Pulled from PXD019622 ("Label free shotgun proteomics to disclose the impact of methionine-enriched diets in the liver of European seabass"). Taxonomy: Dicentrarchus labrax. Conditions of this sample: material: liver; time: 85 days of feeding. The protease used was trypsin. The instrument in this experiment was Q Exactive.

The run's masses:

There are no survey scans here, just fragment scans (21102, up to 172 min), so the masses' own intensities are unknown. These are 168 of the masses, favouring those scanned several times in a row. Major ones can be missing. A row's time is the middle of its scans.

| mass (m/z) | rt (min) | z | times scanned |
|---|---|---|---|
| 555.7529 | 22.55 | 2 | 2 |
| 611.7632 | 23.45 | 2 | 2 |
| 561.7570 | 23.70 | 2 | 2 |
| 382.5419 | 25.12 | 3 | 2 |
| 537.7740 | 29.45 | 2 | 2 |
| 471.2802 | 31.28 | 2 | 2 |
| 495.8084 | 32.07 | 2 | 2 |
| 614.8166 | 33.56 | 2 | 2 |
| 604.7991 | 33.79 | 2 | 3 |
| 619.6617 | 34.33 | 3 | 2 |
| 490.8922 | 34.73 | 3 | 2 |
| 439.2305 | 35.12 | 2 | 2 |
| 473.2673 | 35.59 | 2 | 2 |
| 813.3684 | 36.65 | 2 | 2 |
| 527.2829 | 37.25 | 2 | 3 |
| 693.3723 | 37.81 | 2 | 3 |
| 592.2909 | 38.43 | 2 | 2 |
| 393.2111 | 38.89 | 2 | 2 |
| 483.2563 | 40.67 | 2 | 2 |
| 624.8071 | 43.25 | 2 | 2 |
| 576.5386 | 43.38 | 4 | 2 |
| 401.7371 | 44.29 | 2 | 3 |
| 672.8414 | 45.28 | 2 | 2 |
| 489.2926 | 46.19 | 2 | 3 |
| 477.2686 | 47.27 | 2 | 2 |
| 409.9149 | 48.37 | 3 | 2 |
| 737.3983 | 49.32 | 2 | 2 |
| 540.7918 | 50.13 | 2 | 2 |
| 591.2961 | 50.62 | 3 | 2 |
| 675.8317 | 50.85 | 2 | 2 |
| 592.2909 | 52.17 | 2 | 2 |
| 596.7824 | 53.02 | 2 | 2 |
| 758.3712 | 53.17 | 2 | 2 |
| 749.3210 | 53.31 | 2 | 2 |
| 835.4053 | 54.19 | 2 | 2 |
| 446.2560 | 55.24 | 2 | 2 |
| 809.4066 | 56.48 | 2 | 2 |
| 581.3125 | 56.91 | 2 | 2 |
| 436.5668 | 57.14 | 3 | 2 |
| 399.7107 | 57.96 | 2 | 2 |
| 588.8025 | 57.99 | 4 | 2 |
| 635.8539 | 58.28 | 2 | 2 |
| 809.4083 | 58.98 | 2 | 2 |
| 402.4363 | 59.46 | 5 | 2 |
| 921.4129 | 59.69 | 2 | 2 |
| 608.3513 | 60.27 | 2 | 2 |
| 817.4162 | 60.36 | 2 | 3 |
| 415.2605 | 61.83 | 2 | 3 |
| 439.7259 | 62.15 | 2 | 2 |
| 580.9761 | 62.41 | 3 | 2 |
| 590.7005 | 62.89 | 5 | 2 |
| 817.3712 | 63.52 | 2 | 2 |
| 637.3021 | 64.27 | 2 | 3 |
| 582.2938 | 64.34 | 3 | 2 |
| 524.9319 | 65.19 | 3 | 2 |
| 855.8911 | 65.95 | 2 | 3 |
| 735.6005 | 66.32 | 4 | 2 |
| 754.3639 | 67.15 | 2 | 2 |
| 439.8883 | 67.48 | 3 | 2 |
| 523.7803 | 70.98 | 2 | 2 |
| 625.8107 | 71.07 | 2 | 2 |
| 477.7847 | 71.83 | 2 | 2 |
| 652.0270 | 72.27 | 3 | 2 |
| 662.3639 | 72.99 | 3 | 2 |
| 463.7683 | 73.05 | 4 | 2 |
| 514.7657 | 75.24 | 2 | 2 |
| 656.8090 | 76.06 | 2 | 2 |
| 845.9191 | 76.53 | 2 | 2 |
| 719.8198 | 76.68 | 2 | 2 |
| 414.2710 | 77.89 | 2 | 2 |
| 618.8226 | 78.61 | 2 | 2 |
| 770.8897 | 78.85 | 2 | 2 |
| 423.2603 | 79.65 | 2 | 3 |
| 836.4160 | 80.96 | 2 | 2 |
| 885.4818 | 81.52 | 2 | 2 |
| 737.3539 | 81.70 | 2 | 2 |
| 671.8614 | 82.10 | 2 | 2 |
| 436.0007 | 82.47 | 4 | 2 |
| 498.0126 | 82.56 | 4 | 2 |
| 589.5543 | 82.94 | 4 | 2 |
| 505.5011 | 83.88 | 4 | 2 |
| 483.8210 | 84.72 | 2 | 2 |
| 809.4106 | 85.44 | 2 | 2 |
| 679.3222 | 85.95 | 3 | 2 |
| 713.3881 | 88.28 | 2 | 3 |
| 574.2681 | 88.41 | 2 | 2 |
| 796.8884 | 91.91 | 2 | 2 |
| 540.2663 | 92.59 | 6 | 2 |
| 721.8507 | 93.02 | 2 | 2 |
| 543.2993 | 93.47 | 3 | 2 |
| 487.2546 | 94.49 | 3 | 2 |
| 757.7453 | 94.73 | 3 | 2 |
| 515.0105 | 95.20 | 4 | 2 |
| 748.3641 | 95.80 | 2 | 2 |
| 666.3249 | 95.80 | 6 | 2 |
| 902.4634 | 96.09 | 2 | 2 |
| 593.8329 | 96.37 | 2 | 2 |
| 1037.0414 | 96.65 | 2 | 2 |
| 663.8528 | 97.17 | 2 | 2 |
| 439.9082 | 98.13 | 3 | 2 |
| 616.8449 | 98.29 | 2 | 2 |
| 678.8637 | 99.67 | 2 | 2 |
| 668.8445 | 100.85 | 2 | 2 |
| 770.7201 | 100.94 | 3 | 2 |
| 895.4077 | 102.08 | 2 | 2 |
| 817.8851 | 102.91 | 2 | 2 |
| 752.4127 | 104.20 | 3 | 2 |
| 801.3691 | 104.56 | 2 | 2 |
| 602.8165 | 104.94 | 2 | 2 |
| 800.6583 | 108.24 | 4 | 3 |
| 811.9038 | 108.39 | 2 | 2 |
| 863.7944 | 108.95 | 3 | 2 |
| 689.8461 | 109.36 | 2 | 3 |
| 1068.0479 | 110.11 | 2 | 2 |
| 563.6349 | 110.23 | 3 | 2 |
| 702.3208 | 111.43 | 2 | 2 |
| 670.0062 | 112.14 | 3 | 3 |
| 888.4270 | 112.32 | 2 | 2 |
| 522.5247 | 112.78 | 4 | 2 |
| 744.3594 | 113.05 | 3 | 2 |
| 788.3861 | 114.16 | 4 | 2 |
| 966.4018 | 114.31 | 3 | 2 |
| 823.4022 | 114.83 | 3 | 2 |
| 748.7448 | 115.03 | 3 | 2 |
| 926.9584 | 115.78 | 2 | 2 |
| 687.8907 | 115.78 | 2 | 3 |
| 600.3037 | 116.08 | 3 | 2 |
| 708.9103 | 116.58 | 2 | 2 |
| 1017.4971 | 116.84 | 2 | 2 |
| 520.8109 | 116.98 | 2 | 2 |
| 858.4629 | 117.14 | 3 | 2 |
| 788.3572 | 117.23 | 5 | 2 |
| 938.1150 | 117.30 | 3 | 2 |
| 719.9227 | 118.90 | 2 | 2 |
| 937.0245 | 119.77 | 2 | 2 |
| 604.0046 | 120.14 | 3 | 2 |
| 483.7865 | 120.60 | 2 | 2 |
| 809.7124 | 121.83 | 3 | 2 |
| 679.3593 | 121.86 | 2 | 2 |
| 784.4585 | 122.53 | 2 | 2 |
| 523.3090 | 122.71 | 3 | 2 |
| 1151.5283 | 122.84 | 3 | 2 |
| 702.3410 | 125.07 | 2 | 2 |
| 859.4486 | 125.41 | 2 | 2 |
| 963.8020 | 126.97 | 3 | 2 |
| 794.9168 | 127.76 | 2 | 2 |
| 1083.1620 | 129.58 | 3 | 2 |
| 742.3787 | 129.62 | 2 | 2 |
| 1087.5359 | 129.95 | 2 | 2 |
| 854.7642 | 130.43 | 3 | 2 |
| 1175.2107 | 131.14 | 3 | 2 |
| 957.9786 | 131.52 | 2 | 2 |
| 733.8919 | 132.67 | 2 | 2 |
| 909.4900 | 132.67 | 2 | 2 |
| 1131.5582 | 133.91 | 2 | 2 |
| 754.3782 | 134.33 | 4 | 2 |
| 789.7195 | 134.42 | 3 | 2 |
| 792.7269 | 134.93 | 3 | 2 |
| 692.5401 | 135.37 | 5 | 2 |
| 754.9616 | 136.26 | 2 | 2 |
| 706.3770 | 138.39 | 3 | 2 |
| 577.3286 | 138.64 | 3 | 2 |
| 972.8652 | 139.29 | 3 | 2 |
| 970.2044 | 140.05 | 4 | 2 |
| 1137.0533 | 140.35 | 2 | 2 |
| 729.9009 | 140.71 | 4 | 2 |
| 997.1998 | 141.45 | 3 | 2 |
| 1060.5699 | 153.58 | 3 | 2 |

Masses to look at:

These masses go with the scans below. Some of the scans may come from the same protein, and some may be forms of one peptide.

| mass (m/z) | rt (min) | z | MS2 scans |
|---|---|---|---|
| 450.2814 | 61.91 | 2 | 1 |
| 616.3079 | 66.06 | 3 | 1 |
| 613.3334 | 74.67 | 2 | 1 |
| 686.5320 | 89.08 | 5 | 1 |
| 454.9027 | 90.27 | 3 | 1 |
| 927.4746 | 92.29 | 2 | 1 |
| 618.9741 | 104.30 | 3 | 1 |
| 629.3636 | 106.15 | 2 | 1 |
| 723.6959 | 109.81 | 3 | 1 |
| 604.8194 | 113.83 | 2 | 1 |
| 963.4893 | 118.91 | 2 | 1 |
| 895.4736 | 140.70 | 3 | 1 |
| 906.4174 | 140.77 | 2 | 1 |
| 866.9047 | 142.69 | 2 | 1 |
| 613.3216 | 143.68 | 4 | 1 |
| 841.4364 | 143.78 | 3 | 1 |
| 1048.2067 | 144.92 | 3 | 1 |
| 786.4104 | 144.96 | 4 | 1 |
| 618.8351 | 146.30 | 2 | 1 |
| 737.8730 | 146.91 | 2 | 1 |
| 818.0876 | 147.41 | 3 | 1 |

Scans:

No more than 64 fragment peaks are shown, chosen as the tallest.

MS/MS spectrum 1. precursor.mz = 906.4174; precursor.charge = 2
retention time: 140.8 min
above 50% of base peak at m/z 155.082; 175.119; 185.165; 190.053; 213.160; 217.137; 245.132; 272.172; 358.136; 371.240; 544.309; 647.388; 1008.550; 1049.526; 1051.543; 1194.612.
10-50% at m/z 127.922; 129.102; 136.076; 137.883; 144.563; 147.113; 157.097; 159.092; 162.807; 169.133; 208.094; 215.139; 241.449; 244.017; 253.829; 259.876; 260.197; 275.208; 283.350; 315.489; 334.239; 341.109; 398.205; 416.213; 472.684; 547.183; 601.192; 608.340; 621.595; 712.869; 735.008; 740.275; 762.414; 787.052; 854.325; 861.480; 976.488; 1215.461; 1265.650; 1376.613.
Best hit: no confident match

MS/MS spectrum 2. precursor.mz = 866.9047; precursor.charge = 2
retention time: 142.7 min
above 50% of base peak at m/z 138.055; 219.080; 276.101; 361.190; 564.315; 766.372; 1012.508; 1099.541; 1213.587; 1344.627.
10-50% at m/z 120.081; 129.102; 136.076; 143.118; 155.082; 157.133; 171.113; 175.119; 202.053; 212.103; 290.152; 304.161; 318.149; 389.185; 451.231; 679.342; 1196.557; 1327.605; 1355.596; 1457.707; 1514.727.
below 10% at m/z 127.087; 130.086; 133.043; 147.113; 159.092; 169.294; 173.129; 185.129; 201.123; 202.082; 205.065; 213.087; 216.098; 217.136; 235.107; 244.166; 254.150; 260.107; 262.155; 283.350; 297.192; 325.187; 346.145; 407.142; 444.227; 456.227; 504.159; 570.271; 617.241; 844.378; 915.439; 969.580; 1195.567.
Best hit: AM(ox)GIMNSFVSDIFER
Confidence: confident
Peaks accounted for:
175.119,y1
304.161,y2
451.231,y3
564.315,y4
679.342,y5
766.372,y6
1012.508,y8
1099.541,y9
1213.587,y10
1344.627,y11
1457.707,y12
1514.727,y13
219.080,b2
276.101,b3
389.185,b4
1195.567,y10-18
1196.557,y10-17
1327.605,y11-17
155.082,b2-64
212.103,b3-64
325.187,b4-64
456.227,b5-64
570.271,b6-64
617.241,b6-17
361.190,a4
143.118,GI-28 internal
171.113,GI internal
202.082,NS internal
205.065,M(ox)G internal
235.107,SF internal
318.149,M(ox)GI internal
120.081,immonium F

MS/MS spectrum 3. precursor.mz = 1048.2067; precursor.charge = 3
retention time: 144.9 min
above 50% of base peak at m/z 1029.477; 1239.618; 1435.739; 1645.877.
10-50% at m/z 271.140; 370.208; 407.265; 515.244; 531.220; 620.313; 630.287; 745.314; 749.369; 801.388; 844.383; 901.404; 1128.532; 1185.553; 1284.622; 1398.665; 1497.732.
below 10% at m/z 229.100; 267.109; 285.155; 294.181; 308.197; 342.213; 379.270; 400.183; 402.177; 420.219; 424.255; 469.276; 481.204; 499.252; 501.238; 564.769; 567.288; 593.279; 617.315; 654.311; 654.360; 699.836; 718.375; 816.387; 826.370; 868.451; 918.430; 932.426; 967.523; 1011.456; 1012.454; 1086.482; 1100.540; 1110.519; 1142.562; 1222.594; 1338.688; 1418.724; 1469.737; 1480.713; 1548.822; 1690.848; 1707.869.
Best hit: YTHEVDVGQVGVNVPIPVPLPMFSFTGSR
Confidence: confident
Peaks accounted for:
420.219,y4
567.288,y5
801.388,y7
932.426,y8
1142.562,y10
1239.618,y11
620.313,y11(2+)
1338.688,y12
1435.739,y13
718.375,y13(2+)
1548.822,y14
1645.877,y15
402.177,b3
531.220,b4
630.287,b5
745.314,b6
844.383,b7
901.404,b8
1128.532,b10
564.769,b10(2+)
1185.553,b11
593.279,b11(2+)
1284.622,b12
1398.665,b13
699.836,b13(2+)
1497.732,b14
749.369,b14(2+)
1707.869,b16
1222.594,y11-17
1418.724,y13-17
826.370,b7-18
1011.456,b9-18
1110.519,b10-18
1480.713,b14-17
1690.848,b16-17
816.387,a7
1100.540,a10
1469.737,a14
229.100,PM internal
267.109,HE internal
271.140,GVN internal
285.155,VGQ internal
294.181,PVP internal
308.197,PIP internal
370.208,VGVN internal
400.183,DVGQ internal
407.265,VPIP internal
424.255,NVPI internal
481.204,HEVD internal

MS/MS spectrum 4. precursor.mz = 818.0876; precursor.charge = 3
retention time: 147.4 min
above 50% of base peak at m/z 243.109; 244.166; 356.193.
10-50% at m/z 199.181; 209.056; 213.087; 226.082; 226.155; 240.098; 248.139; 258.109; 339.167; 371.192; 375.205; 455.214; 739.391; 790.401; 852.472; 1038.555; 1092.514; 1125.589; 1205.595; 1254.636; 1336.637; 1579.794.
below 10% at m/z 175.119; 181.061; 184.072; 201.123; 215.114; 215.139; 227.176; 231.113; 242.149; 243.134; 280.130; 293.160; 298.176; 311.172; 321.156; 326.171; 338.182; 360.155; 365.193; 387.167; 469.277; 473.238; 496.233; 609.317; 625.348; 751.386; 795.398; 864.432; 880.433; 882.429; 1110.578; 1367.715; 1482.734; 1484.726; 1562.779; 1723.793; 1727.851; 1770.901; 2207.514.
Best hit: NQLLEQFPDIESWLNHIMPK
Confidence: fairly confident
Peaks accounted for:
244.166,y2
375.205,y3
625.348,y5
739.391,y6
852.472,y7
1038.555,y8
1125.589,y9
1254.636,y10
1367.715,y11
1482.734,y12
1579.794,y13
790.401,y13(2+)
243.109,b2
356.193,b3
469.277,b4
226.155,y2-18
1562.779,y13-17
226.082,b2-17
338.182,b3-18
339.167,b3-17
215.114,a2
199.181,LL-28 internal
213.087,PD internal
215.139,LE-28 internal
227.176,LL internal
240.098,EQ-18 internal
242.149,QL internal
243.134,LE internal
258.109,EQ internal
326.171,PDI internal
360.155,FPD internal
365.193,LNH internal
371.192,LEQ internal
455.214,PDIE internal
473.238,FPDI internal
496.233,NHIM internal

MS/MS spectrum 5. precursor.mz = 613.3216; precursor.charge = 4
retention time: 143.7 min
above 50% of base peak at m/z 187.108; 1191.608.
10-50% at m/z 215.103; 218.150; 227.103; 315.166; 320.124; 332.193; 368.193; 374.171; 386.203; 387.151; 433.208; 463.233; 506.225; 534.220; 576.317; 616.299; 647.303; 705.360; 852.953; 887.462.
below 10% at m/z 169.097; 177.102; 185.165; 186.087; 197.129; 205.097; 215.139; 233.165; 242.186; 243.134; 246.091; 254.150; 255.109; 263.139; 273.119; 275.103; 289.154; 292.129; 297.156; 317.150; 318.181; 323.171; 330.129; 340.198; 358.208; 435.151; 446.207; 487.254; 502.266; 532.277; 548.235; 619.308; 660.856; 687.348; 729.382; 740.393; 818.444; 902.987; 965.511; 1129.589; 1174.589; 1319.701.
Best hit: DVDGFLVGGASLKPEFIEIMNAK
Confidence: confident
Peaks accounted for:
218.150,y2
332.193,y3
463.233,y4
576.317,y5
705.360,y6
818.444,y7
965.511,y8
1191.608,y10
1319.701,y11
852.953,y16(2+)
215.103,b2
330.129,b3
387.151,b4
534.220,b5
647.303,b6
315.166,y3-17
446.207,y4-17
687.348,y6-18
1174.589,y10-17
187.108,a2
506.225,a5
619.308,a6
177.102,GF-28 internal
186.087,NA internal
205.097,GF internal
215.139,IE-28 internal
227.103,PE internal
242.186,LK internal
243.134,IE internal
246.091,MN internal
273.119,GGAS internal
318.181,GFL internal
320.124,DGF internal
374.171,PEF internal
433.208,DGFL internal
487.254,PEFI internal
502.266,KPEF internal
616.299,PEFIE internal
729.382,PEFIEI internal

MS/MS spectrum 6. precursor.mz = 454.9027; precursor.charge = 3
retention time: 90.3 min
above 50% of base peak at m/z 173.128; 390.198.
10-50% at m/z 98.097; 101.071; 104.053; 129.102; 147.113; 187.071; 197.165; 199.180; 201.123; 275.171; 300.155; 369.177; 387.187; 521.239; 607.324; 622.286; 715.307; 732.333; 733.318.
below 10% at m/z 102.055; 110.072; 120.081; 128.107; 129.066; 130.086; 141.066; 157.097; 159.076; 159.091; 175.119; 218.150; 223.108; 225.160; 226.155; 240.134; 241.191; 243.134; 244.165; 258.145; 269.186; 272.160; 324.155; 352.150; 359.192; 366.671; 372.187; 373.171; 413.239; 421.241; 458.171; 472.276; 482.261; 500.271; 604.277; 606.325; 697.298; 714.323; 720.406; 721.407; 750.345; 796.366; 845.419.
Best hit: SLGELIQTMN(deam)GAK
Confidence: confident
Peaks accounted for:
147.113,y1
218.150,y2
275.171,y3
390.198,y4
521.239,y5
622.286,y6
750.345,y7
201.123,b2
258.145,b3
387.187,b4
500.271,b5
129.102,y1-18
130.086,y1-17
372.187,y4-18
373.171,y4-17
604.277,y6-18
732.333,y7-18
733.318,y7-17
366.671,y7-18(2+)
845.419,y8-18
240.134,b3-18
369.177,b4-18
482.261,b5-18
173.128,a2
359.192,a4
472.276,a5
129.066,GA internal
159.076,GE-28 internal
187.071,GE internal
243.134,EL internal
300.155,LGE internal
413.239,LGEL internal
101.071,immonium Q
102.055,immonium E
104.053,immonium M

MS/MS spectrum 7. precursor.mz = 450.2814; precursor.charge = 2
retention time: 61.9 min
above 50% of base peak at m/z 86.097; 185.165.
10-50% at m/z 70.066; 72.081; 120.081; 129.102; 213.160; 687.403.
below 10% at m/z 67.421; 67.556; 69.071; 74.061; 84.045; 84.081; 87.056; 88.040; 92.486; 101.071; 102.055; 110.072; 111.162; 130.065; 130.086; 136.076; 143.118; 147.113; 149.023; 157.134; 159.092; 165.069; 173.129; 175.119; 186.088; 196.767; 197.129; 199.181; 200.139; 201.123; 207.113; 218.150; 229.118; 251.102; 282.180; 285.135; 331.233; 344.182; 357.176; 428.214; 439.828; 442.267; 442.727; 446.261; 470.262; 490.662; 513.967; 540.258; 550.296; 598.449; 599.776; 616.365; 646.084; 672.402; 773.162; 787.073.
Best hit: VIAGIDLAK
Confidence: confident
Peaks accounted for:
147.113,y1
218.150,y2
331.233,y3
446.261,y4
616.365,y6
687.403,y7
213.160,b2
129.102,y1-18
130.086,y1-17
200.139,y2-18
201.123,y2-17
185.165,a2
229.118,ID internal
357.176,AGID internal
72.081,immonium V
84.081,immonium K-17
86.097,immonium L/I
88.040,immonium D

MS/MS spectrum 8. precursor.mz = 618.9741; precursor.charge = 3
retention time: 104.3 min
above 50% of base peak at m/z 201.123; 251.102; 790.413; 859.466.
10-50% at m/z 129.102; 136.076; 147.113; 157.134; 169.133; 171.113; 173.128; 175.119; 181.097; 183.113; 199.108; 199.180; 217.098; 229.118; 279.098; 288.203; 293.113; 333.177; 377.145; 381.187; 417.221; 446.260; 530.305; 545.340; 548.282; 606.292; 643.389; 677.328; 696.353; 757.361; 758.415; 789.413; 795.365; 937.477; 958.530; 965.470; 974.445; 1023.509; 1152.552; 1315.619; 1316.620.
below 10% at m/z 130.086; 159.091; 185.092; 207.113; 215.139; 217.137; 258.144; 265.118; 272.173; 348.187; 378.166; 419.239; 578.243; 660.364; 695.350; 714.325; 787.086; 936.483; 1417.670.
Best hit: LDLPTYESFEDLREK
Confidence: confident
Peaks accounted for:
147.113,y1
545.340,y4
660.364,y5
789.413,y6
936.483,y7
1023.509,y8
1152.552,y9
1315.619,y10
757.361,y12(2+)
229.118,b2
129.102,y1-18
130.086,y1-17
258.144,y2-18
201.123,a2
578.243,PTYES internal
136.076,immonium Y
1316.620,y10 isotope

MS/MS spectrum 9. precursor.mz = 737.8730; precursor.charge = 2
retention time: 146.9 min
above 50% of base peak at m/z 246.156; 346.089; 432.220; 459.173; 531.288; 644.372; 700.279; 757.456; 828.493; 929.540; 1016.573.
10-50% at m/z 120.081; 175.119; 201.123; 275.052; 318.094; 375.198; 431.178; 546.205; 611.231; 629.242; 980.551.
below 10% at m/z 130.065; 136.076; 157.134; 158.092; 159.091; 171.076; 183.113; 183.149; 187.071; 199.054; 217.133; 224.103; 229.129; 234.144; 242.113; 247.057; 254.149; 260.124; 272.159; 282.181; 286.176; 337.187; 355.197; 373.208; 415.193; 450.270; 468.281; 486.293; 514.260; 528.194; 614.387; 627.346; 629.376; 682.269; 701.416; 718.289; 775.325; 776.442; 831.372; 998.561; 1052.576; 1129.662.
Best hit: C(pyrocam)MALSTAILVGEAR
Confidence: leaning
Peaks accounted for:
175.119,y1
246.156,y2
375.198,y3
432.220,y4
531.288,y5
644.372,y6
757.456,y7
828.493,y8
929.540,y9
1016.573,y10
1129.662,y11
275.052,b2
346.089,b3
459.173,b4
546.205,b5
718.289,b7
831.372,b8
158.092,y1-17
229.129,y2-17
415.193,y4-17
514.260,y5-17
627.346,y6-17
998.561,y10-18
528.194,b5-18
629.242,b6-18
700.279,b7-18
247.057,a2
318.094,a3
431.178,a4
183.113,LS-18 internal
187.071,GE internal
201.123,LS internal
242.113,STA-18 internal
254.149,ALS-18 internal
260.124,STA internal
272.159,ALS internal
286.176,TAI internal
373.208,ALST internal

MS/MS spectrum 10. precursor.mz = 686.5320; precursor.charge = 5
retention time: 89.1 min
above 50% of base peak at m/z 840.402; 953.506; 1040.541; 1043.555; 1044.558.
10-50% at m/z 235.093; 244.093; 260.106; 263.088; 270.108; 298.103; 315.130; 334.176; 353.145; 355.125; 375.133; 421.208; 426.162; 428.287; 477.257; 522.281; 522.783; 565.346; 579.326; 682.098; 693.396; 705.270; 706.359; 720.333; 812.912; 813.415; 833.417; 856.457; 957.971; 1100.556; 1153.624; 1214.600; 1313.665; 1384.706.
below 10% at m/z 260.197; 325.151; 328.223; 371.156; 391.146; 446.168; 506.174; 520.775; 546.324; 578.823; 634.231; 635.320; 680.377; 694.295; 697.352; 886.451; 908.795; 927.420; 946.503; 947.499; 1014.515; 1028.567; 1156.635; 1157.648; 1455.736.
Best hit: MMQDAGAPDGTLNVIHGQHAAVNFIC(cam)DHPAIK
Confidence: confident
Peaks accounted for:
260.197,y2
428.287,y4
565.346,y5
680.377,y6
840.402,y7
1100.556,y9
1214.600,y10
1313.665,y11
1384.706,y12
1455.736,y13
957.971,y17(2+)
1014.515,y18(2+)
908.795,y25(3+)
263.088,b2
391.146,b3
506.174,b4
634.231,b6
705.270,b7
235.093,a2
244.093,DAG internal
270.108,PDG internal
315.130,QDA internal
371.156,PDGT internal
375.133,MQD internal
446.168,MQDA internal
Apparently also in the isolation window: GYISPYFINTAK (2+, m/z 687.36): b3 334.176, b4 421.208, y5 546.324, y6 693.396, y7 856.457, y8 953.506, y9 1040.541, y10 1153.624

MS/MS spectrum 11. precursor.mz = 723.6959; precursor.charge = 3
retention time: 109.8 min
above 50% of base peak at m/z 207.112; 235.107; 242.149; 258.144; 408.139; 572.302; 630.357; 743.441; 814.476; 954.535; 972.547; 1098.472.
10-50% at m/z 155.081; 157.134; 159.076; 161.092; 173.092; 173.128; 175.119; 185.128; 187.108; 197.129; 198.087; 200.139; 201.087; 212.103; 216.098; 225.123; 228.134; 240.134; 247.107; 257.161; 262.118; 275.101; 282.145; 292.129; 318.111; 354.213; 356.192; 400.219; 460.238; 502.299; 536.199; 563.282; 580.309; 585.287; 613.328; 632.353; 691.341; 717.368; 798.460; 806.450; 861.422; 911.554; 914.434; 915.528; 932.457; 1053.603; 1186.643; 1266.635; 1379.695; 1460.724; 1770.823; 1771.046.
Best hit: YAGSALQYEDVGTAIQNLQK
Confidence: confident
Peaks accounted for:
502.299,y4
630.357,y5
743.441,y6
814.476,y7
915.528,y8
972.547,y9
1186.643,y11
235.107,b2
292.129,b3
563.282,b6
691.341,b7
1098.472,b10
257.161,y2-18
258.144,y2-17
613.328,y5-17
954.535,y9-18
1053.603,y10-18
207.112,a2
155.081,TA-18 internal
157.134,AL-28 internal
159.076,SA internal
173.092,TA internal
185.128,AL internal
198.087,AGS-18 internal
200.139,NL-28 internal
216.098,AGS internal
228.134,NL internal
242.149,LQ internal
356.192,IQN internal
400.219,SALQ internal
408.139,YED internal
536.199,QYED internal

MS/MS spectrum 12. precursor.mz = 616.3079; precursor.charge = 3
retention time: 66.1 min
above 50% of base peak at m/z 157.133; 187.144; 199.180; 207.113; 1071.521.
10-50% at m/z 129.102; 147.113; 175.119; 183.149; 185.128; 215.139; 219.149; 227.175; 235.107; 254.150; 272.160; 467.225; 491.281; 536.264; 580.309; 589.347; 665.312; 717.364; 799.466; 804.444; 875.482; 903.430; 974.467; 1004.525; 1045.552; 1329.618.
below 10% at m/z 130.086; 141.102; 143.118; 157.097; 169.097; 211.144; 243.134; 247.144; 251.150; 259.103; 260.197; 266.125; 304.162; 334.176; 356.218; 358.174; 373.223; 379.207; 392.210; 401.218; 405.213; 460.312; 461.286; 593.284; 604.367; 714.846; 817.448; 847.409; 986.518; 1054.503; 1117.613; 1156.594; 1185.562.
Best hit: AISFVGSNPAGEHIYER
Confidence: confident
Peaks accounted for:
175.119,y1
304.162,y2
467.225,y3
580.309,y4
717.364,y5
903.430,y7
974.467,y8
1071.521,y9
536.264,y9(2+)
1185.562,y10
593.284,y10(2+)
1329.618,y12
665.312,y12(2+)
714.846,y13(2+)
185.128,b2
272.160,b3
1054.503,y9-17
254.150,b3-18
401.218,b4-18
157.133,a2
129.102,VG-28 internal
141.102,PA-28 internal
157.097,VG internal
169.097,PA internal
207.113,SF-28 internal
219.149,FV-28 internal
235.107,SF internal
247.144,FV internal
251.150,HI internal
259.103,GSN internal
334.176,SFV internal
358.174,VGSN internal
Apparently also in the isolation window: TLPILHQPSEQIVSSAK (3+, m/z 616.68): y1 147.113, b2 215.139, y4 392.210, y5 491.281, y6 604.367, y10 1045.552

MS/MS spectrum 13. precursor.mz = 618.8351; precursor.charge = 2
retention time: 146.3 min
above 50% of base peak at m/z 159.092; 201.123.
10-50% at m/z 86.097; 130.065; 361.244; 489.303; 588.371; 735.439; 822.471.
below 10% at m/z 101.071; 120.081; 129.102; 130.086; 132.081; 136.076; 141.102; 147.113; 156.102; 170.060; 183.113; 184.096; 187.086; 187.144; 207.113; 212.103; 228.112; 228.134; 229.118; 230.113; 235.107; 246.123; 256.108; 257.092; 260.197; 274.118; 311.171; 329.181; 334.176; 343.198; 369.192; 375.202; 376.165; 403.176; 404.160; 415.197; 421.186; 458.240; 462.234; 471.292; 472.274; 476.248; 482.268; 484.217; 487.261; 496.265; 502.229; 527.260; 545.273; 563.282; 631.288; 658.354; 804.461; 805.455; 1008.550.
Best hit: DLWSFVQTLK
Confidence: confident
Peaks accounted for:
147.113,y1
260.197,y2
361.244,y3
489.303,y4
588.371,y5
735.439,y6
822.471,y7
1008.550,y8
229.118,b2
415.197,b3
502.229,b4
129.102,y1-18
130.086,y1-17
471.292,y4-18
472.274,y4-17
804.461,y7-18
496.265,y8-17(2+)
484.217,b4-18
631.288,b5-18
201.123,a2
207.113,SF-28 internal
212.103,QT-18 internal
228.134,VQ internal
230.113,QT internal
235.107,SF internal
246.123,WS-28 internal
256.108,WS-18 internal
274.118,WS internal
311.171,VQT-18 internal
329.181,VQT internal
334.176,SFV internal
343.198,QTL internal
375.202,FVQ internal
403.176,WSF-18 internal
421.186,WSF internal
462.234,SFVQ internal
476.248,FVQT internal
86.097,immonium L/I
101.071,immonium Q
120.081,immonium F
159.092,immonium W

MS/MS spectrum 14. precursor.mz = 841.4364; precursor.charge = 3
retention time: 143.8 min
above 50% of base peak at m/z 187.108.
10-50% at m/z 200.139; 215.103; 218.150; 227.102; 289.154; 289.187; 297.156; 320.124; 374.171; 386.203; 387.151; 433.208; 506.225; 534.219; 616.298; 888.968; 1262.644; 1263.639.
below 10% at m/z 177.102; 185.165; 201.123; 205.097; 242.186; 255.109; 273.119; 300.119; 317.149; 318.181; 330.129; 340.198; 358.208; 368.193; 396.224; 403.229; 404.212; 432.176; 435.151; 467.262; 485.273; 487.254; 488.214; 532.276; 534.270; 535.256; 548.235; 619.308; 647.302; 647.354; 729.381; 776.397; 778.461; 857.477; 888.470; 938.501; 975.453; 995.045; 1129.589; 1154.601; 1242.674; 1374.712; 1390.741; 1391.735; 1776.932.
Best hit: no reliable match

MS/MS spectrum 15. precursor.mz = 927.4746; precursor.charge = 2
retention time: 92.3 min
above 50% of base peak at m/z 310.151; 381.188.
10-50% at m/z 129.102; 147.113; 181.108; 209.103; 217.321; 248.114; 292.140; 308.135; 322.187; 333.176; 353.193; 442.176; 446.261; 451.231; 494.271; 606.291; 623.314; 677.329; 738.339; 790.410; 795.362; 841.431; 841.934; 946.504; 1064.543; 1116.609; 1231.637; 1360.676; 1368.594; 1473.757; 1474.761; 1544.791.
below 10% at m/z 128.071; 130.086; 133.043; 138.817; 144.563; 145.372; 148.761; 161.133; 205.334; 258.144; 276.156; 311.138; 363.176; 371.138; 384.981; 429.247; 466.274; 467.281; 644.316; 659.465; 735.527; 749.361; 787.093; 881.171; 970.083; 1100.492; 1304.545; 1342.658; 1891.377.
Best hit: TAHALEN(deam)GLGVIAC(cam)IGEK
Confidence: confident
Peaks accounted for:
147.113,y1
276.156,y2
333.176,y3
446.261,y4
606.291,y5
677.329,y6
790.410,y7
946.504,y9
1116.609,y11
1231.637,y12
1360.676,y13
1473.757,y14
1544.791,y15
841.431,y16(2+)
310.151,b3
381.188,b4
494.271,b5
623.314,b6
738.339,b7
795.362,b8
1064.543,b11
129.102,y1-18
130.086,y1-17
258.144,y2-18
1342.658,y13-18
292.140,b3-18
363.176,b4-18
353.193,a4
466.274,a5
181.108,AH-28 internal
209.103,AH internal
322.187,HAL internal
451.231,HALE internal
133.043,immonium C(cam)
841.934,y16(2+) isotope
1474.761,y14 isotope

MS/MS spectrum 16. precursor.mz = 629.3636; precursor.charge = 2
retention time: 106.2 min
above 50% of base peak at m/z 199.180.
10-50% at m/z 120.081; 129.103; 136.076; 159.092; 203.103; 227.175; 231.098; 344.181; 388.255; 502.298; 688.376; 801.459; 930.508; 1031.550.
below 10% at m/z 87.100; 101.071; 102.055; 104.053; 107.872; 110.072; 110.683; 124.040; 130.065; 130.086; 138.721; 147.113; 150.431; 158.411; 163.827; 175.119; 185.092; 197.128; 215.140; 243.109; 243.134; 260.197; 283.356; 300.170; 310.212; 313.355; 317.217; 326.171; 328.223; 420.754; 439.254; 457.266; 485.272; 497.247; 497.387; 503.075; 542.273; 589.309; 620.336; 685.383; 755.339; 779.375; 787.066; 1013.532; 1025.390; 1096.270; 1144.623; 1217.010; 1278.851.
Best hit: LITELWNAGIK
Confidence: confident
Peaks accounted for:
147.113,y1
260.197,y2
317.217,y3
388.255,y4
502.298,y5
688.376,y6
801.459,y7
930.508,y8
1031.550,y9
227.175,b2
328.223,b3
457.266,b4
129.103,y1-18
130.086,y1-17
485.272,y5-17
1013.532,y9-18
310.212,b3-18
439.254,b4-18
199.180,a2
197.128,IT-18 internal
203.103,TE-28 internal
215.140,IT internal
231.098,TE internal
243.109,NAG internal
243.134,EL internal
300.170,LW internal
326.171,ITE-18 internal
344.181,ITE internal
102.055,immonium E
159.092,immonium W

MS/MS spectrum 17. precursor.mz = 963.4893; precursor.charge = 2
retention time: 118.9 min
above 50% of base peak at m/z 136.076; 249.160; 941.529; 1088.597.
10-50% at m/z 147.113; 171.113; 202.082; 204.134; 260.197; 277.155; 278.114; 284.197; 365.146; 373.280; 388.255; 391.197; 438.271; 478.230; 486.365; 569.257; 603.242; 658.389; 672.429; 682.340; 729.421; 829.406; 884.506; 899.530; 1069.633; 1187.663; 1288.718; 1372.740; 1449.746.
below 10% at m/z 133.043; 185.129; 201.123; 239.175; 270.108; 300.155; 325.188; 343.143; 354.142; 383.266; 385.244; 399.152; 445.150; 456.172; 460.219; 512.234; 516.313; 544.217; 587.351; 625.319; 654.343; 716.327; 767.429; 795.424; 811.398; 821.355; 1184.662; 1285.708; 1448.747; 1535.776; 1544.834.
Best hit: LYNSC(cam)TVFGPDGELLLK
Confidence: confident
Peaks accounted for:
147.113,y1
260.197,y2
373.280,y3
486.365,y4
672.429,y6
884.506,y8
941.529,y9
1088.597,y10
1187.663,y11
1288.718,y12
1448.747,y13
1535.776,y14
277.155,b2
391.197,b3
478.230,b4
460.219,b4-18
821.355,b7-17
249.160,a2
201.123,TV internal
202.082,NS internal
270.108,GPD internal
278.114,YN internal
300.155,GEL internal
365.146,YNS internal
399.152,PDGE internal
512.234,PDGEL internal
625.319,PDGELL internal
133.043,immonium C(cam)
136.076,immonium Y
1449.746,y13 isotope
Apparently also in the isolation window: VAIVTASTDGIGLAAAQALGK (2+, m/z 964.05): b2 171.113, y2 204.134, b3 284.197, b4 383.266, y4 388.255, y5 516.313, y6 587.351, y7 658.389, y8 729.421, y10 899.530, y12 1069.633, y13 1184.662, y14 1285.708, y15 1372.740, y17 1544.834

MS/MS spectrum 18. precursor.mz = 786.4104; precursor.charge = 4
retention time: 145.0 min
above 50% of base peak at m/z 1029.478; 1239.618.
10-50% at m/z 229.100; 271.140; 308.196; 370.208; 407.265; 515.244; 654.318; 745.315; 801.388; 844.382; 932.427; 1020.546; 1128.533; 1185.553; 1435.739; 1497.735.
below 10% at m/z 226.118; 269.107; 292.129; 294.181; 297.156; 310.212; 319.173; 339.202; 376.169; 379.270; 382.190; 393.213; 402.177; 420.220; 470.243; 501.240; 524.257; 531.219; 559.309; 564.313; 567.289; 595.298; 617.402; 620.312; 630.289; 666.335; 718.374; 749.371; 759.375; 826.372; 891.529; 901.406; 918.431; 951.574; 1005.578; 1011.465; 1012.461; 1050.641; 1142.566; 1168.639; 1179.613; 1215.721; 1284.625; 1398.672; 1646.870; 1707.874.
The same neutral mass as scan 3, in a different charge state and at about the same time. Recurring here: scan 3's y5, y7, y8, y10, y11, y11(2+), y13 and y13(2+).
Best hit: YTHEVDVGQVGVNVPIPVPLPMFSFTGSR
Confidence: fairly confident
Peaks accounted for:
319.173,y3
420.220,y4
567.289,y5
654.318,y6
801.388,y7
932.427,y8
1142.566,y10
1239.618,y11
620.312,y11(2+)
1435.739,y13
718.374,y13(2+)
402.177,b3
531.219,b4
630.289,b5
745.315,b6
844.382,b7
901.406,b8
1128.533,b10
1185.553,b11
1284.625,b12
1398.672,b13
1497.735,b14
749.371,b14(2+)
1707.874,b16
1012.461,y9-17
826.372,b7-18
229.100,PM internal
271.140,GVN internal
294.181,PVP internal
308.196,PIP internal
310.212,VPI internal
370.208,VGVN internal
376.169,PMF internal
407.265,VPIP internal
617.402,PIPVPL internal

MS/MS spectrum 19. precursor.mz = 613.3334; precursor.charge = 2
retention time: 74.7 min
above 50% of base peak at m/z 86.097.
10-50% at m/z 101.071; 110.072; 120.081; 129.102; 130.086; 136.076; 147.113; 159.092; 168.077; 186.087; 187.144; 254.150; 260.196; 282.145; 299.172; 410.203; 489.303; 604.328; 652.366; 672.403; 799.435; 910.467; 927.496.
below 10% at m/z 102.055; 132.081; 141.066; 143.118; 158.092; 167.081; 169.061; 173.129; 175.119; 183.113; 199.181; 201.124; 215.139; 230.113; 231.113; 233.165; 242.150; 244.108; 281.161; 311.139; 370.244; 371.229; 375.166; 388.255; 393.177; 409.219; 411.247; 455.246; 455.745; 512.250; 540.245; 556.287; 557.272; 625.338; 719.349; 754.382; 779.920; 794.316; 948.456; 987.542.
Best hit: QGIQFYTQIK
Confidence: confident
Peaks accounted for:
147.113,y1
260.196,y2
388.255,y3
489.303,y4
652.366,y5
799.435,y6
927.496,y7
186.087,b2
299.172,b3
129.102,y1-18
130.086,y1-17
370.244,y3-18
371.229,y3-17
910.467,y7-17
455.246,y7-18(2+)
168.077,b2-18
169.061,b2-17
281.161,b3-18
282.145,b3-17
409.219,b4-18
410.203,b4-17
556.287,b5-18
557.272,b5-17
719.349,b6-18
948.456,b8-18
101.071,a1
158.092,a2
604.328,precursor-18(2+)
230.113,TQ internal
242.150,IQ internal
311.139,FY internal
375.166,YTQ-18 internal
393.177,YTQ internal
540.245,QFYT internal
86.097,immonium L/I
120.081,immonium F
136.076,immonium Y

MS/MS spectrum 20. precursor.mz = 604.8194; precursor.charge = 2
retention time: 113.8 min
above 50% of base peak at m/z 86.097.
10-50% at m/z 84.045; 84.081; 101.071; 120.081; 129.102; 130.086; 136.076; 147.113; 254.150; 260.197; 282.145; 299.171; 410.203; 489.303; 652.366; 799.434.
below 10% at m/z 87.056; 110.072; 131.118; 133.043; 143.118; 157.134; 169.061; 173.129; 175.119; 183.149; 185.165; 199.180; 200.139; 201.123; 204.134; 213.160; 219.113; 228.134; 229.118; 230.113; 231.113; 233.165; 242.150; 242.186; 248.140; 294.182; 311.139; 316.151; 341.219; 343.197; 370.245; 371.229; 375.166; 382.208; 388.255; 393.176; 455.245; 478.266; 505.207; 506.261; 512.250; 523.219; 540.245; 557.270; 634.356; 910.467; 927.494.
Against scan 19, the neutral mass is about 17.03 Da lighter. The peaks in common include scan 19's y1, y2, y3, y4, y5, y6 and y7. Moved by the same mass: scan 19's b2 to 169.061, b3 to 282.145.
Best hit: (pyro)-QGIQFYTQIK
Confidence: confident
Peaks accounted for:
147.113,y1
260.197,y2
388.255,y3
489.303,y4
652.366,y5
799.434,y6
927.494,y7
169.061,b2
282.145,b3
410.203,b4
557.270,b5
129.102,y1-18
130.086,y1-17
242.186,y2-18
370.245,y3-18
371.229,y3-17
634.356,y5-18
910.467,y7-17
455.245,y7-18(2+)
393.176,b4-17
540.245,b5-17
84.045,a1
254.150,a3
382.208,a4
230.113,TQ internal
242.150,IQ internal
299.171,GIQ internal
311.139,FY internal
343.197,TQI internal
506.261,YTQI internal
84.081,immonium K-17
86.097,immonium L/I
101.071,immonium Q
120.081,immonium F
136.076,immonium Y

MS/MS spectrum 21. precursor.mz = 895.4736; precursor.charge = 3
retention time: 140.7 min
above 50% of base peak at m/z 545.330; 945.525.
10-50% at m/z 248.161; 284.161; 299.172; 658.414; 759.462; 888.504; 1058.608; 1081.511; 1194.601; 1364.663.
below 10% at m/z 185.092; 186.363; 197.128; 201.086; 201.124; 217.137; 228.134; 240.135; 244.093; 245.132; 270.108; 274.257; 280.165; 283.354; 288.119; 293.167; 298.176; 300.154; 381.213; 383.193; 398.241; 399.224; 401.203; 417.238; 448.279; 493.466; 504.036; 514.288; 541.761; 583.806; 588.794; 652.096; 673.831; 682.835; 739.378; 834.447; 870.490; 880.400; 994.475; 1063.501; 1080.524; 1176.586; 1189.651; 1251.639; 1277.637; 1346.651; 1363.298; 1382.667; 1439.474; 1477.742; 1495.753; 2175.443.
Best hit: GLQVVEHAC(cam)SITSLMLGETLPSITK
Confidence: confident
Peaks accounted for:
248.161,y2
448.279,y4
545.330,y5
658.414,y6
759.462,y7
888.504,y8
945.525,y9
1058.608,y10
1189.651,y11
299.172,b3
398.241,b4
834.447,b8
994.475,b9
1081.511,b10
1194.601,b11
1382.667,b13
1495.753,b14
870.490,y8-18
381.213,b4-17
1063.501,b10-18
1176.586,b11-18
588.794,b11-18(2+)
1277.637,b12-18
1364.663,b13-18
682.835,b13-18(2+)
1477.742,b14-18
739.378,b14-18(2+)
185.092,PS internal
201.124,SI internal
217.137,LM-28 internal
228.134,QV internal
245.132,LM internal
270.108,GET-18 internal
280.165,LPS-18 internal
288.119,GET internal
298.176,LPS internal
300.154,LGE internal
399.224,TLPS internal
401.203,LGET internal

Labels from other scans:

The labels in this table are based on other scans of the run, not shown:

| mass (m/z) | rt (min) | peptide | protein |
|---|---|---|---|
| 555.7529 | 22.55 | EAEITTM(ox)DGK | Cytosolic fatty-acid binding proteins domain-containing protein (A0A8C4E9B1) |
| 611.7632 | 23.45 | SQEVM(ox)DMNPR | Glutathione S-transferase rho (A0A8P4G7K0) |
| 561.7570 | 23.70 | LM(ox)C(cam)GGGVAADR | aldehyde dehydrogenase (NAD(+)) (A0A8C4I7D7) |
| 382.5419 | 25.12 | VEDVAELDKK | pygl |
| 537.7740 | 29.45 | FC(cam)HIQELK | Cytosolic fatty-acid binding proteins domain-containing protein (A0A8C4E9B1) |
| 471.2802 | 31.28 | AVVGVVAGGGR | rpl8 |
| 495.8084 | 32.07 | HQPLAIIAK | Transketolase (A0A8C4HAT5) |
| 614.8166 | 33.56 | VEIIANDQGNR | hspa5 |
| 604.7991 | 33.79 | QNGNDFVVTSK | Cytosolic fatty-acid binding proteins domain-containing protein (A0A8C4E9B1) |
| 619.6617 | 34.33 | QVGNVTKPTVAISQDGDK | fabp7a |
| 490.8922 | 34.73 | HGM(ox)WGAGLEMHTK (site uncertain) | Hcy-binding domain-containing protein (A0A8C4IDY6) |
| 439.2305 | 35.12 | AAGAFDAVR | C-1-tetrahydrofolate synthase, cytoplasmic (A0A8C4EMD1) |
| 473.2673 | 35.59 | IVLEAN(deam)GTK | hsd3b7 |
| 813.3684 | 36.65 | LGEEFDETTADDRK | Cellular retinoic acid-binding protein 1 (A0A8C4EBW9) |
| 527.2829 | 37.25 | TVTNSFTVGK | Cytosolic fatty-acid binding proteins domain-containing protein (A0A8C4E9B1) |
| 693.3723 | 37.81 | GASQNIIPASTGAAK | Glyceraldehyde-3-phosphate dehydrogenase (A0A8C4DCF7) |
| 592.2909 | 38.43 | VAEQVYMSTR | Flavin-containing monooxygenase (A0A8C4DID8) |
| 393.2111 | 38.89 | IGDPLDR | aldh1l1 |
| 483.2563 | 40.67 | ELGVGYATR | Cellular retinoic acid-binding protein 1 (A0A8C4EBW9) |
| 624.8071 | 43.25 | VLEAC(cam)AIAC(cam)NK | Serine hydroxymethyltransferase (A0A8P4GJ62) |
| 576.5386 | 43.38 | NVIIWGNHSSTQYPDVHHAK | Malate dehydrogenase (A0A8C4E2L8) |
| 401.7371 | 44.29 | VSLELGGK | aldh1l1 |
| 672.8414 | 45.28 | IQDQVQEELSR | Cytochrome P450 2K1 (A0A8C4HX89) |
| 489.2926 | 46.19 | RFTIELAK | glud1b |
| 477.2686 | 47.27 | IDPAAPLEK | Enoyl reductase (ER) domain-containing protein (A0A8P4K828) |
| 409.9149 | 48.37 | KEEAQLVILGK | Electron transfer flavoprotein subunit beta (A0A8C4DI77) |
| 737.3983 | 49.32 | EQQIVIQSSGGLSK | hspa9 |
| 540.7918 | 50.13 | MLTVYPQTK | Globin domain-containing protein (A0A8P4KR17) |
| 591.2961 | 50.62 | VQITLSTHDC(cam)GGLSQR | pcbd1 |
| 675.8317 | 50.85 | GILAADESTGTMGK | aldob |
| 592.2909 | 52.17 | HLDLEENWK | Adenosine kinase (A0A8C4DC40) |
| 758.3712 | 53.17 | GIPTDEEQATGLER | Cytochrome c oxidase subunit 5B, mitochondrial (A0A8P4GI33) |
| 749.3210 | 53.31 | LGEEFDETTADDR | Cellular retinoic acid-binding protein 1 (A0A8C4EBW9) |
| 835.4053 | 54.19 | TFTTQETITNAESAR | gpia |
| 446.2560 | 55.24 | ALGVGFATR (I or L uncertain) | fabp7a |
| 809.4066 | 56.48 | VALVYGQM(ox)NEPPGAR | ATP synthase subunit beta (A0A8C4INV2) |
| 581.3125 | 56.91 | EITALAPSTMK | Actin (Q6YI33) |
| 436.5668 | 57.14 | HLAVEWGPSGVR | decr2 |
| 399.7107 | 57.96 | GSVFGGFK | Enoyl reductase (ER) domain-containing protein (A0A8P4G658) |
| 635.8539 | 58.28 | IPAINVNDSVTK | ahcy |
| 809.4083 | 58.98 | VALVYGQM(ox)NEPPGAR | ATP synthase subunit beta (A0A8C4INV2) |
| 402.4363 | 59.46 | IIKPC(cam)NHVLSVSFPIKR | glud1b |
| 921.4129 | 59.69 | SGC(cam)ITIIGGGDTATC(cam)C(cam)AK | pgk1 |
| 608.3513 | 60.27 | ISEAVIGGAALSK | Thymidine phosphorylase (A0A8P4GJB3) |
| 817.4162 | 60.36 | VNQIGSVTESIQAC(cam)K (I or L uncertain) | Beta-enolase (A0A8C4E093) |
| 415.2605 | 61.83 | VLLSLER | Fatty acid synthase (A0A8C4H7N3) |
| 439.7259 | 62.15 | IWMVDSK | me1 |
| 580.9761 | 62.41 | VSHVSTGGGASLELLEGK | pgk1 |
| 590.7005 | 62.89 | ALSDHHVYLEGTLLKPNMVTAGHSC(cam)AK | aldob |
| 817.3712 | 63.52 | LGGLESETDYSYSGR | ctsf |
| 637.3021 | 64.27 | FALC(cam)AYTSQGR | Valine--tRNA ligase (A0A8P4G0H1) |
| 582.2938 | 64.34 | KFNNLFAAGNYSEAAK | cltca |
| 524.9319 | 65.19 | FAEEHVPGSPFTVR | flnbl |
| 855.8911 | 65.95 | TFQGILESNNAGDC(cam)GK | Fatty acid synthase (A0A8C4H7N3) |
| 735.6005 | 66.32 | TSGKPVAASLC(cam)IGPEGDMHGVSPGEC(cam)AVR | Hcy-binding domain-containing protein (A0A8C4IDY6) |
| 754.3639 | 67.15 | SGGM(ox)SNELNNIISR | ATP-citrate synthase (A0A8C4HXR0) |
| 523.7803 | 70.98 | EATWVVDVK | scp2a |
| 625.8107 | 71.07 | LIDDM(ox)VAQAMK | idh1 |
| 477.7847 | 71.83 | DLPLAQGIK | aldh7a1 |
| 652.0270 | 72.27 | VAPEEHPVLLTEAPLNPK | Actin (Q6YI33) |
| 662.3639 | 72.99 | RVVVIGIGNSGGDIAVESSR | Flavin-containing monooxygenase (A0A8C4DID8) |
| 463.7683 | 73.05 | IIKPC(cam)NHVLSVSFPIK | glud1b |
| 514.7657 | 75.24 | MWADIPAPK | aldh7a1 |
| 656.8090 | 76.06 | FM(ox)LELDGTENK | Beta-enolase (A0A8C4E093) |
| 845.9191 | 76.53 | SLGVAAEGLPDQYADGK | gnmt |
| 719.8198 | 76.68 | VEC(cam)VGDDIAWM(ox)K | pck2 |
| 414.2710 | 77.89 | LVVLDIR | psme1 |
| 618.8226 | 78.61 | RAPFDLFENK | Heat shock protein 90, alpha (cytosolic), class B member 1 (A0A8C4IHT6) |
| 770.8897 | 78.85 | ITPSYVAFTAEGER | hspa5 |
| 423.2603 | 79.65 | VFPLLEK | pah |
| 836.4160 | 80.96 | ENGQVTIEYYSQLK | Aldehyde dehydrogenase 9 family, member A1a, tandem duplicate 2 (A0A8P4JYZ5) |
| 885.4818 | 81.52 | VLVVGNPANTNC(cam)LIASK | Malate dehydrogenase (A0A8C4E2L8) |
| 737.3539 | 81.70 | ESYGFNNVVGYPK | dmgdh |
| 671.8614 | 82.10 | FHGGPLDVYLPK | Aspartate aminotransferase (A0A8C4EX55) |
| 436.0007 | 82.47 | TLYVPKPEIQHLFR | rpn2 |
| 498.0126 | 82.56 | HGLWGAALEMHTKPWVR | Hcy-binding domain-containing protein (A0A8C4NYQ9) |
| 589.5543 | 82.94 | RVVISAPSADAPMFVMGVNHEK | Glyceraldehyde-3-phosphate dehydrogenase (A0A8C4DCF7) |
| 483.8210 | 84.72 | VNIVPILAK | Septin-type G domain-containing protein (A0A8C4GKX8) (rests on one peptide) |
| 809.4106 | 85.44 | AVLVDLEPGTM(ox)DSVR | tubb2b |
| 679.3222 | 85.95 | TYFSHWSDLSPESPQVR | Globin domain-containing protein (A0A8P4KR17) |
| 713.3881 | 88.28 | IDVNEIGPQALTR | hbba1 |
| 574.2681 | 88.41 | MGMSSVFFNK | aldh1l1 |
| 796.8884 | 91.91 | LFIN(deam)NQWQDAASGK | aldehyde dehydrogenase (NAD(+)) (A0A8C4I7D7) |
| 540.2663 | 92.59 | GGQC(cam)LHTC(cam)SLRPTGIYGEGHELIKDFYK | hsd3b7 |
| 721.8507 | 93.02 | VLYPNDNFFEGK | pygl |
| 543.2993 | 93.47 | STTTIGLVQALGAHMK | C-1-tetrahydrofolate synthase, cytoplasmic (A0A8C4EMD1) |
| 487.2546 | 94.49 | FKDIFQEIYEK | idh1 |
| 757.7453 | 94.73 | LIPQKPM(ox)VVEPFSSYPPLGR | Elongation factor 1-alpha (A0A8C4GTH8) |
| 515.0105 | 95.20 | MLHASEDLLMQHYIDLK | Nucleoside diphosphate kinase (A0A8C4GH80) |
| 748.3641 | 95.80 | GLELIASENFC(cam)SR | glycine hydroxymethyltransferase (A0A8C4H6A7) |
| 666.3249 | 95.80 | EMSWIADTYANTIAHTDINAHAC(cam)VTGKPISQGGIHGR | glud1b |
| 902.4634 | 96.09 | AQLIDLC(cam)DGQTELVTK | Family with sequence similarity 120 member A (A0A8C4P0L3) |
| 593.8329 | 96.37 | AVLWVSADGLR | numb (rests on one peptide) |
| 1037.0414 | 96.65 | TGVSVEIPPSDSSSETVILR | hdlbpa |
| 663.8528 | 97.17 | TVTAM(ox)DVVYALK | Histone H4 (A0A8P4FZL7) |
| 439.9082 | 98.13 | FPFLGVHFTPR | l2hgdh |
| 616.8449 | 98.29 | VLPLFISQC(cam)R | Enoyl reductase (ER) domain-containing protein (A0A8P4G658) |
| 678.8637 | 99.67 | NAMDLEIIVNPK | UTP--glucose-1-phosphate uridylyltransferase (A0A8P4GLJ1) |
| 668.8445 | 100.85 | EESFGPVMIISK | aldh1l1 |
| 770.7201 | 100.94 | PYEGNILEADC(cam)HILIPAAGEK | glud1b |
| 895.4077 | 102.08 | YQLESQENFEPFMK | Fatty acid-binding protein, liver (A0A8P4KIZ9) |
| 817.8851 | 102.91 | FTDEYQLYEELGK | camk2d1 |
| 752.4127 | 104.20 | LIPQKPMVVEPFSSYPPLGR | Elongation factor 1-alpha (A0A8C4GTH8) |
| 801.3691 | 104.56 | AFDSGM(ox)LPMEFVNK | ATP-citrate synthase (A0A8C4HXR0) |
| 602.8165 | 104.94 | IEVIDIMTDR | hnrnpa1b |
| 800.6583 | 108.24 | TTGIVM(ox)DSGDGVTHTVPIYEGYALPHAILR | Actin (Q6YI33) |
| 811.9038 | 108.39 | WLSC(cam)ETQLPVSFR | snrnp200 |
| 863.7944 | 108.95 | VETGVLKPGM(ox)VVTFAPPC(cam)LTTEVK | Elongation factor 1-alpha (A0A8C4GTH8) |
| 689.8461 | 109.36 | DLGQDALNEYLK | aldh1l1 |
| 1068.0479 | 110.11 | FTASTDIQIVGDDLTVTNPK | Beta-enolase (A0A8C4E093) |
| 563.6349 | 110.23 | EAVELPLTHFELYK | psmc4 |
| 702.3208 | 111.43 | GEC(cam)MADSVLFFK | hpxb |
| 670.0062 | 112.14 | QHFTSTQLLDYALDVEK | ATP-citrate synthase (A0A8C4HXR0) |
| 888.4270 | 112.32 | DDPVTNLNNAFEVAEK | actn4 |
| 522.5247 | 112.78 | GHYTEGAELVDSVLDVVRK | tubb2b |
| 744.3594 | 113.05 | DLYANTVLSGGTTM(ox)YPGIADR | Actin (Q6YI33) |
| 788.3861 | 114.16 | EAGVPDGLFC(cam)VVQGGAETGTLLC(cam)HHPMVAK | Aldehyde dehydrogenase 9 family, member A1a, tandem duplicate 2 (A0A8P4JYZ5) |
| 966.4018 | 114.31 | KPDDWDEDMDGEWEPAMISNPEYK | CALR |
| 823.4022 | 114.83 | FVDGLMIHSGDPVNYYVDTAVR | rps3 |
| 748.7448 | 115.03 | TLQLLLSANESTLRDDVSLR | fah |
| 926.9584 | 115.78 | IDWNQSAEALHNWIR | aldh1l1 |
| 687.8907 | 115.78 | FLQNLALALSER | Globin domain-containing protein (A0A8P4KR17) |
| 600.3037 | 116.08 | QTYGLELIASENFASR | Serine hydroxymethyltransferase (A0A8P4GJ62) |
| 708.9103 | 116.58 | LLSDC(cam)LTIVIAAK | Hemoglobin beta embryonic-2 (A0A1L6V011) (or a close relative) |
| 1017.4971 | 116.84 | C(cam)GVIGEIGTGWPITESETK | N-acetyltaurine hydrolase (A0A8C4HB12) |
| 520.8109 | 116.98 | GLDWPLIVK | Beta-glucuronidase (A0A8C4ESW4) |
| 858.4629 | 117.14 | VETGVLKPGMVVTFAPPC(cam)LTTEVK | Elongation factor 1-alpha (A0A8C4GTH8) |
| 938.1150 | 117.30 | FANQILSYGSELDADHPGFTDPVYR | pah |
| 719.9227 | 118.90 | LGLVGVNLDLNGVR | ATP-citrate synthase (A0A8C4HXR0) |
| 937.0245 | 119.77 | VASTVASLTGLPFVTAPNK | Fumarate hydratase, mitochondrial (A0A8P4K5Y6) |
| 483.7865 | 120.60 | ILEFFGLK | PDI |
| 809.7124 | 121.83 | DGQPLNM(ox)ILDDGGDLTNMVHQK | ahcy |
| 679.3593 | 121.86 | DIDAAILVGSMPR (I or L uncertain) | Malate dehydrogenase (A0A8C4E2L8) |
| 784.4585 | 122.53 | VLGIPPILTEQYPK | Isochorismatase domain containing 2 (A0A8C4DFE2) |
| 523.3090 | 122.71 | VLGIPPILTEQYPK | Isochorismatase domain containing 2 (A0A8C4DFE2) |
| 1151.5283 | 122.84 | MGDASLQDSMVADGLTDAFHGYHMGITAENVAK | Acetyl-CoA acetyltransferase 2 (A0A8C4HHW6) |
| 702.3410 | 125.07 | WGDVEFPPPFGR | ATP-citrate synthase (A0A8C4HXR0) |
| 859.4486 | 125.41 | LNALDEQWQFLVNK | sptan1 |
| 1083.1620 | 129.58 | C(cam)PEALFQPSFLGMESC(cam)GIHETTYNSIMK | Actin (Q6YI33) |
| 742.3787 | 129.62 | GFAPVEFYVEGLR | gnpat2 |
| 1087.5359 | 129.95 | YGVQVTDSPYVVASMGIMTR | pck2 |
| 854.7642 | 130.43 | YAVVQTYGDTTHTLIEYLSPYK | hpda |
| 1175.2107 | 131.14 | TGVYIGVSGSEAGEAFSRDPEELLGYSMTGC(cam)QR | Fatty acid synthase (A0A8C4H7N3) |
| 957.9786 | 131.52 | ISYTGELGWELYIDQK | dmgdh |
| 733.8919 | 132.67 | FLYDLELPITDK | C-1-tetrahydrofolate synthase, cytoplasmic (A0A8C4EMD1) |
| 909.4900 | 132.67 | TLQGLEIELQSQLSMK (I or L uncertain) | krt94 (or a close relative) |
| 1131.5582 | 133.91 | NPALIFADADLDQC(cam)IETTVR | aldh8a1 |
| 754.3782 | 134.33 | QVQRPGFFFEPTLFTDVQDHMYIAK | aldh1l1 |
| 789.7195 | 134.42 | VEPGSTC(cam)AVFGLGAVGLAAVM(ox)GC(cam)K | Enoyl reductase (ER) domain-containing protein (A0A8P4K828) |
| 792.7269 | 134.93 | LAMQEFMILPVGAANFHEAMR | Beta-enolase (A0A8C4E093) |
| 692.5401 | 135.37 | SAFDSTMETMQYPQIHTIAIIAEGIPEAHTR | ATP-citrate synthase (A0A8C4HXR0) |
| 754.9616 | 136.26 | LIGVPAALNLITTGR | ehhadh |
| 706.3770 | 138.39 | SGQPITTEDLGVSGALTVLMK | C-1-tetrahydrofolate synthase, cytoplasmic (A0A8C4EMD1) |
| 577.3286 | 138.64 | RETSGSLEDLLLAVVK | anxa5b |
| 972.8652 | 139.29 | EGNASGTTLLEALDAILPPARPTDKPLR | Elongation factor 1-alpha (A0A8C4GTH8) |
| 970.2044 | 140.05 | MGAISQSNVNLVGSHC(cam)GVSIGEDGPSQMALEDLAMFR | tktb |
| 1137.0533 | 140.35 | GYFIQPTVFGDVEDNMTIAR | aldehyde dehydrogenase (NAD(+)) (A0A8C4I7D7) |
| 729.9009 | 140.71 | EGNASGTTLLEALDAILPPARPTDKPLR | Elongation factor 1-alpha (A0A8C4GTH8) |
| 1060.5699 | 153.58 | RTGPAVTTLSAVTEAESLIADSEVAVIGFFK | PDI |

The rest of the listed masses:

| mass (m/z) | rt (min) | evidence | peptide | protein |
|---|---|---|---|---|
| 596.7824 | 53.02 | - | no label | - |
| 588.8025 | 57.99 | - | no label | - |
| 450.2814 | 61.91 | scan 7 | VIAGIDLAK | nedd4l |
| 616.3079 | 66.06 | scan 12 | AISFVGSNPAGEHIYER | a variant or close relative of Methylmalonate-semialdehyde/malonate-semialdehyde dehydrogenase [acylating], mitochondrial (A0A8C4EXU7) |
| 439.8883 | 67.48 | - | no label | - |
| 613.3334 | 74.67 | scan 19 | QGIQFYTQIK | Methylmalonate-semialdehyde/malonate-semialdehyde dehydrogenase [acylating], mitochondrial (A0A8C4EXU7) |
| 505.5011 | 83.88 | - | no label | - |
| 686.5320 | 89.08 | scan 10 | MMQDAGAPDGTLNVIHGQHAAVNFIC(cam)DHPAIK | Methylmalonate-semialdehyde/malonate-semialdehyde dehydrogenase [acylating], mitochondrial (A0A8C4EXU7) |
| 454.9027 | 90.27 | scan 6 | SLGELIQTMN(deam)GAK | tpi1b |
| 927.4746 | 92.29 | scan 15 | TAHALEN(deam)GLGVIAC(cam)IGEK | tpi1b |
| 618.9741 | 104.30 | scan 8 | LDLPTYESFEDLREK | nedd4l |
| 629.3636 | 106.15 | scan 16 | LITELWNAGIK | hars |
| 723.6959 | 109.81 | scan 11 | YAGSALQYEDVGTAIQNLQK | vta1 |
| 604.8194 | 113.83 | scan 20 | (pyro)-QGIQFYTQIK | Methylmalonate-semialdehyde/malonate-semialdehyde dehydrogenase [acylating], mitochondrial (A0A8C4EXU7) |
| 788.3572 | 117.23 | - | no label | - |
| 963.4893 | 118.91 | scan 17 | LYNSC(cam)TVFGPDGELLLK | omega-amidase (A0A8P4GG50) |
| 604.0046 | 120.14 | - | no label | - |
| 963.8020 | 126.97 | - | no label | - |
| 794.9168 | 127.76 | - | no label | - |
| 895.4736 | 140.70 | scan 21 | GLQVVEHAC(cam)SITSLMLGETLPSITK | Methylmalonate-semialdehyde/malonate-semialdehyde dehydrogenase [acylating], mitochondrial (A0A8C4EXU7) |
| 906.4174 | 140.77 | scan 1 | no label | - |
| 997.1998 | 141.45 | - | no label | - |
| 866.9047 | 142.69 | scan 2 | AM(ox)GIMNSFVSDIFER | Histone H2B (A0A8P4GPI9) |
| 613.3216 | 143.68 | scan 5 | DVDGFLVGGASLKPEFIEIMNAK | tpi1b |
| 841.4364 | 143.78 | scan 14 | no label | - |
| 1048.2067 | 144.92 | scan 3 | YTHEVDVGQVGVNVPIPVPLPMFSFTGSR | Methylmalonate-semialdehyde/malonate-semialdehyde dehydrogenase [acylating], mitochondrial (A0A8C4EXU7) |
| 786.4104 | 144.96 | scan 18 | YTHEVDVGQVGVNVPIPVPLPMFSFTGSR | Methylmalonate-semialdehyde/malonate-semialdehyde dehydrogenase [acylating], mitochondrial (A0A8C4EXU7) |
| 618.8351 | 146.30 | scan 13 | DLWSFVQTLK | npm1b |
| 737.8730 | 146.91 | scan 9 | C(pyrocam)MALSTAILVGEAR (uncertain) | Methylmalonate-semialdehyde/malonate-semialdehyde dehydrogenase [acylating], mitochondrial (A0A8C4EXU7), if the peptide is right |
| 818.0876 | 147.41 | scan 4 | NQLLEQFPDIESWLNHIMPK | mcts1 |

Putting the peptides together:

- Scans 3, 10, 12, 18, 19, 20 and 21: 5 peptides of Methylmalonate-semialdehyde/malonate-semialdehyde dehydrogenase [acylating], mitochondrial (A0A8C4EXU7) or of its close relatives. Scan 9 may belong here too.
- Scans 5, 6 and 15: 3 peptides of Triosephosphate isomerase (tpi1b, A0A8C4EEL3). These scans cover residues 19-31, 112-129 and 224-246 of its 247 residues.
- Scans 7 and 8: 2 peptides of E3 ubiquitin-protein ligase NEDD4-like (nedd4l, A0A8C4H8D0). These scans cover residues 25-33 and 989-1003 of its 1018 residues.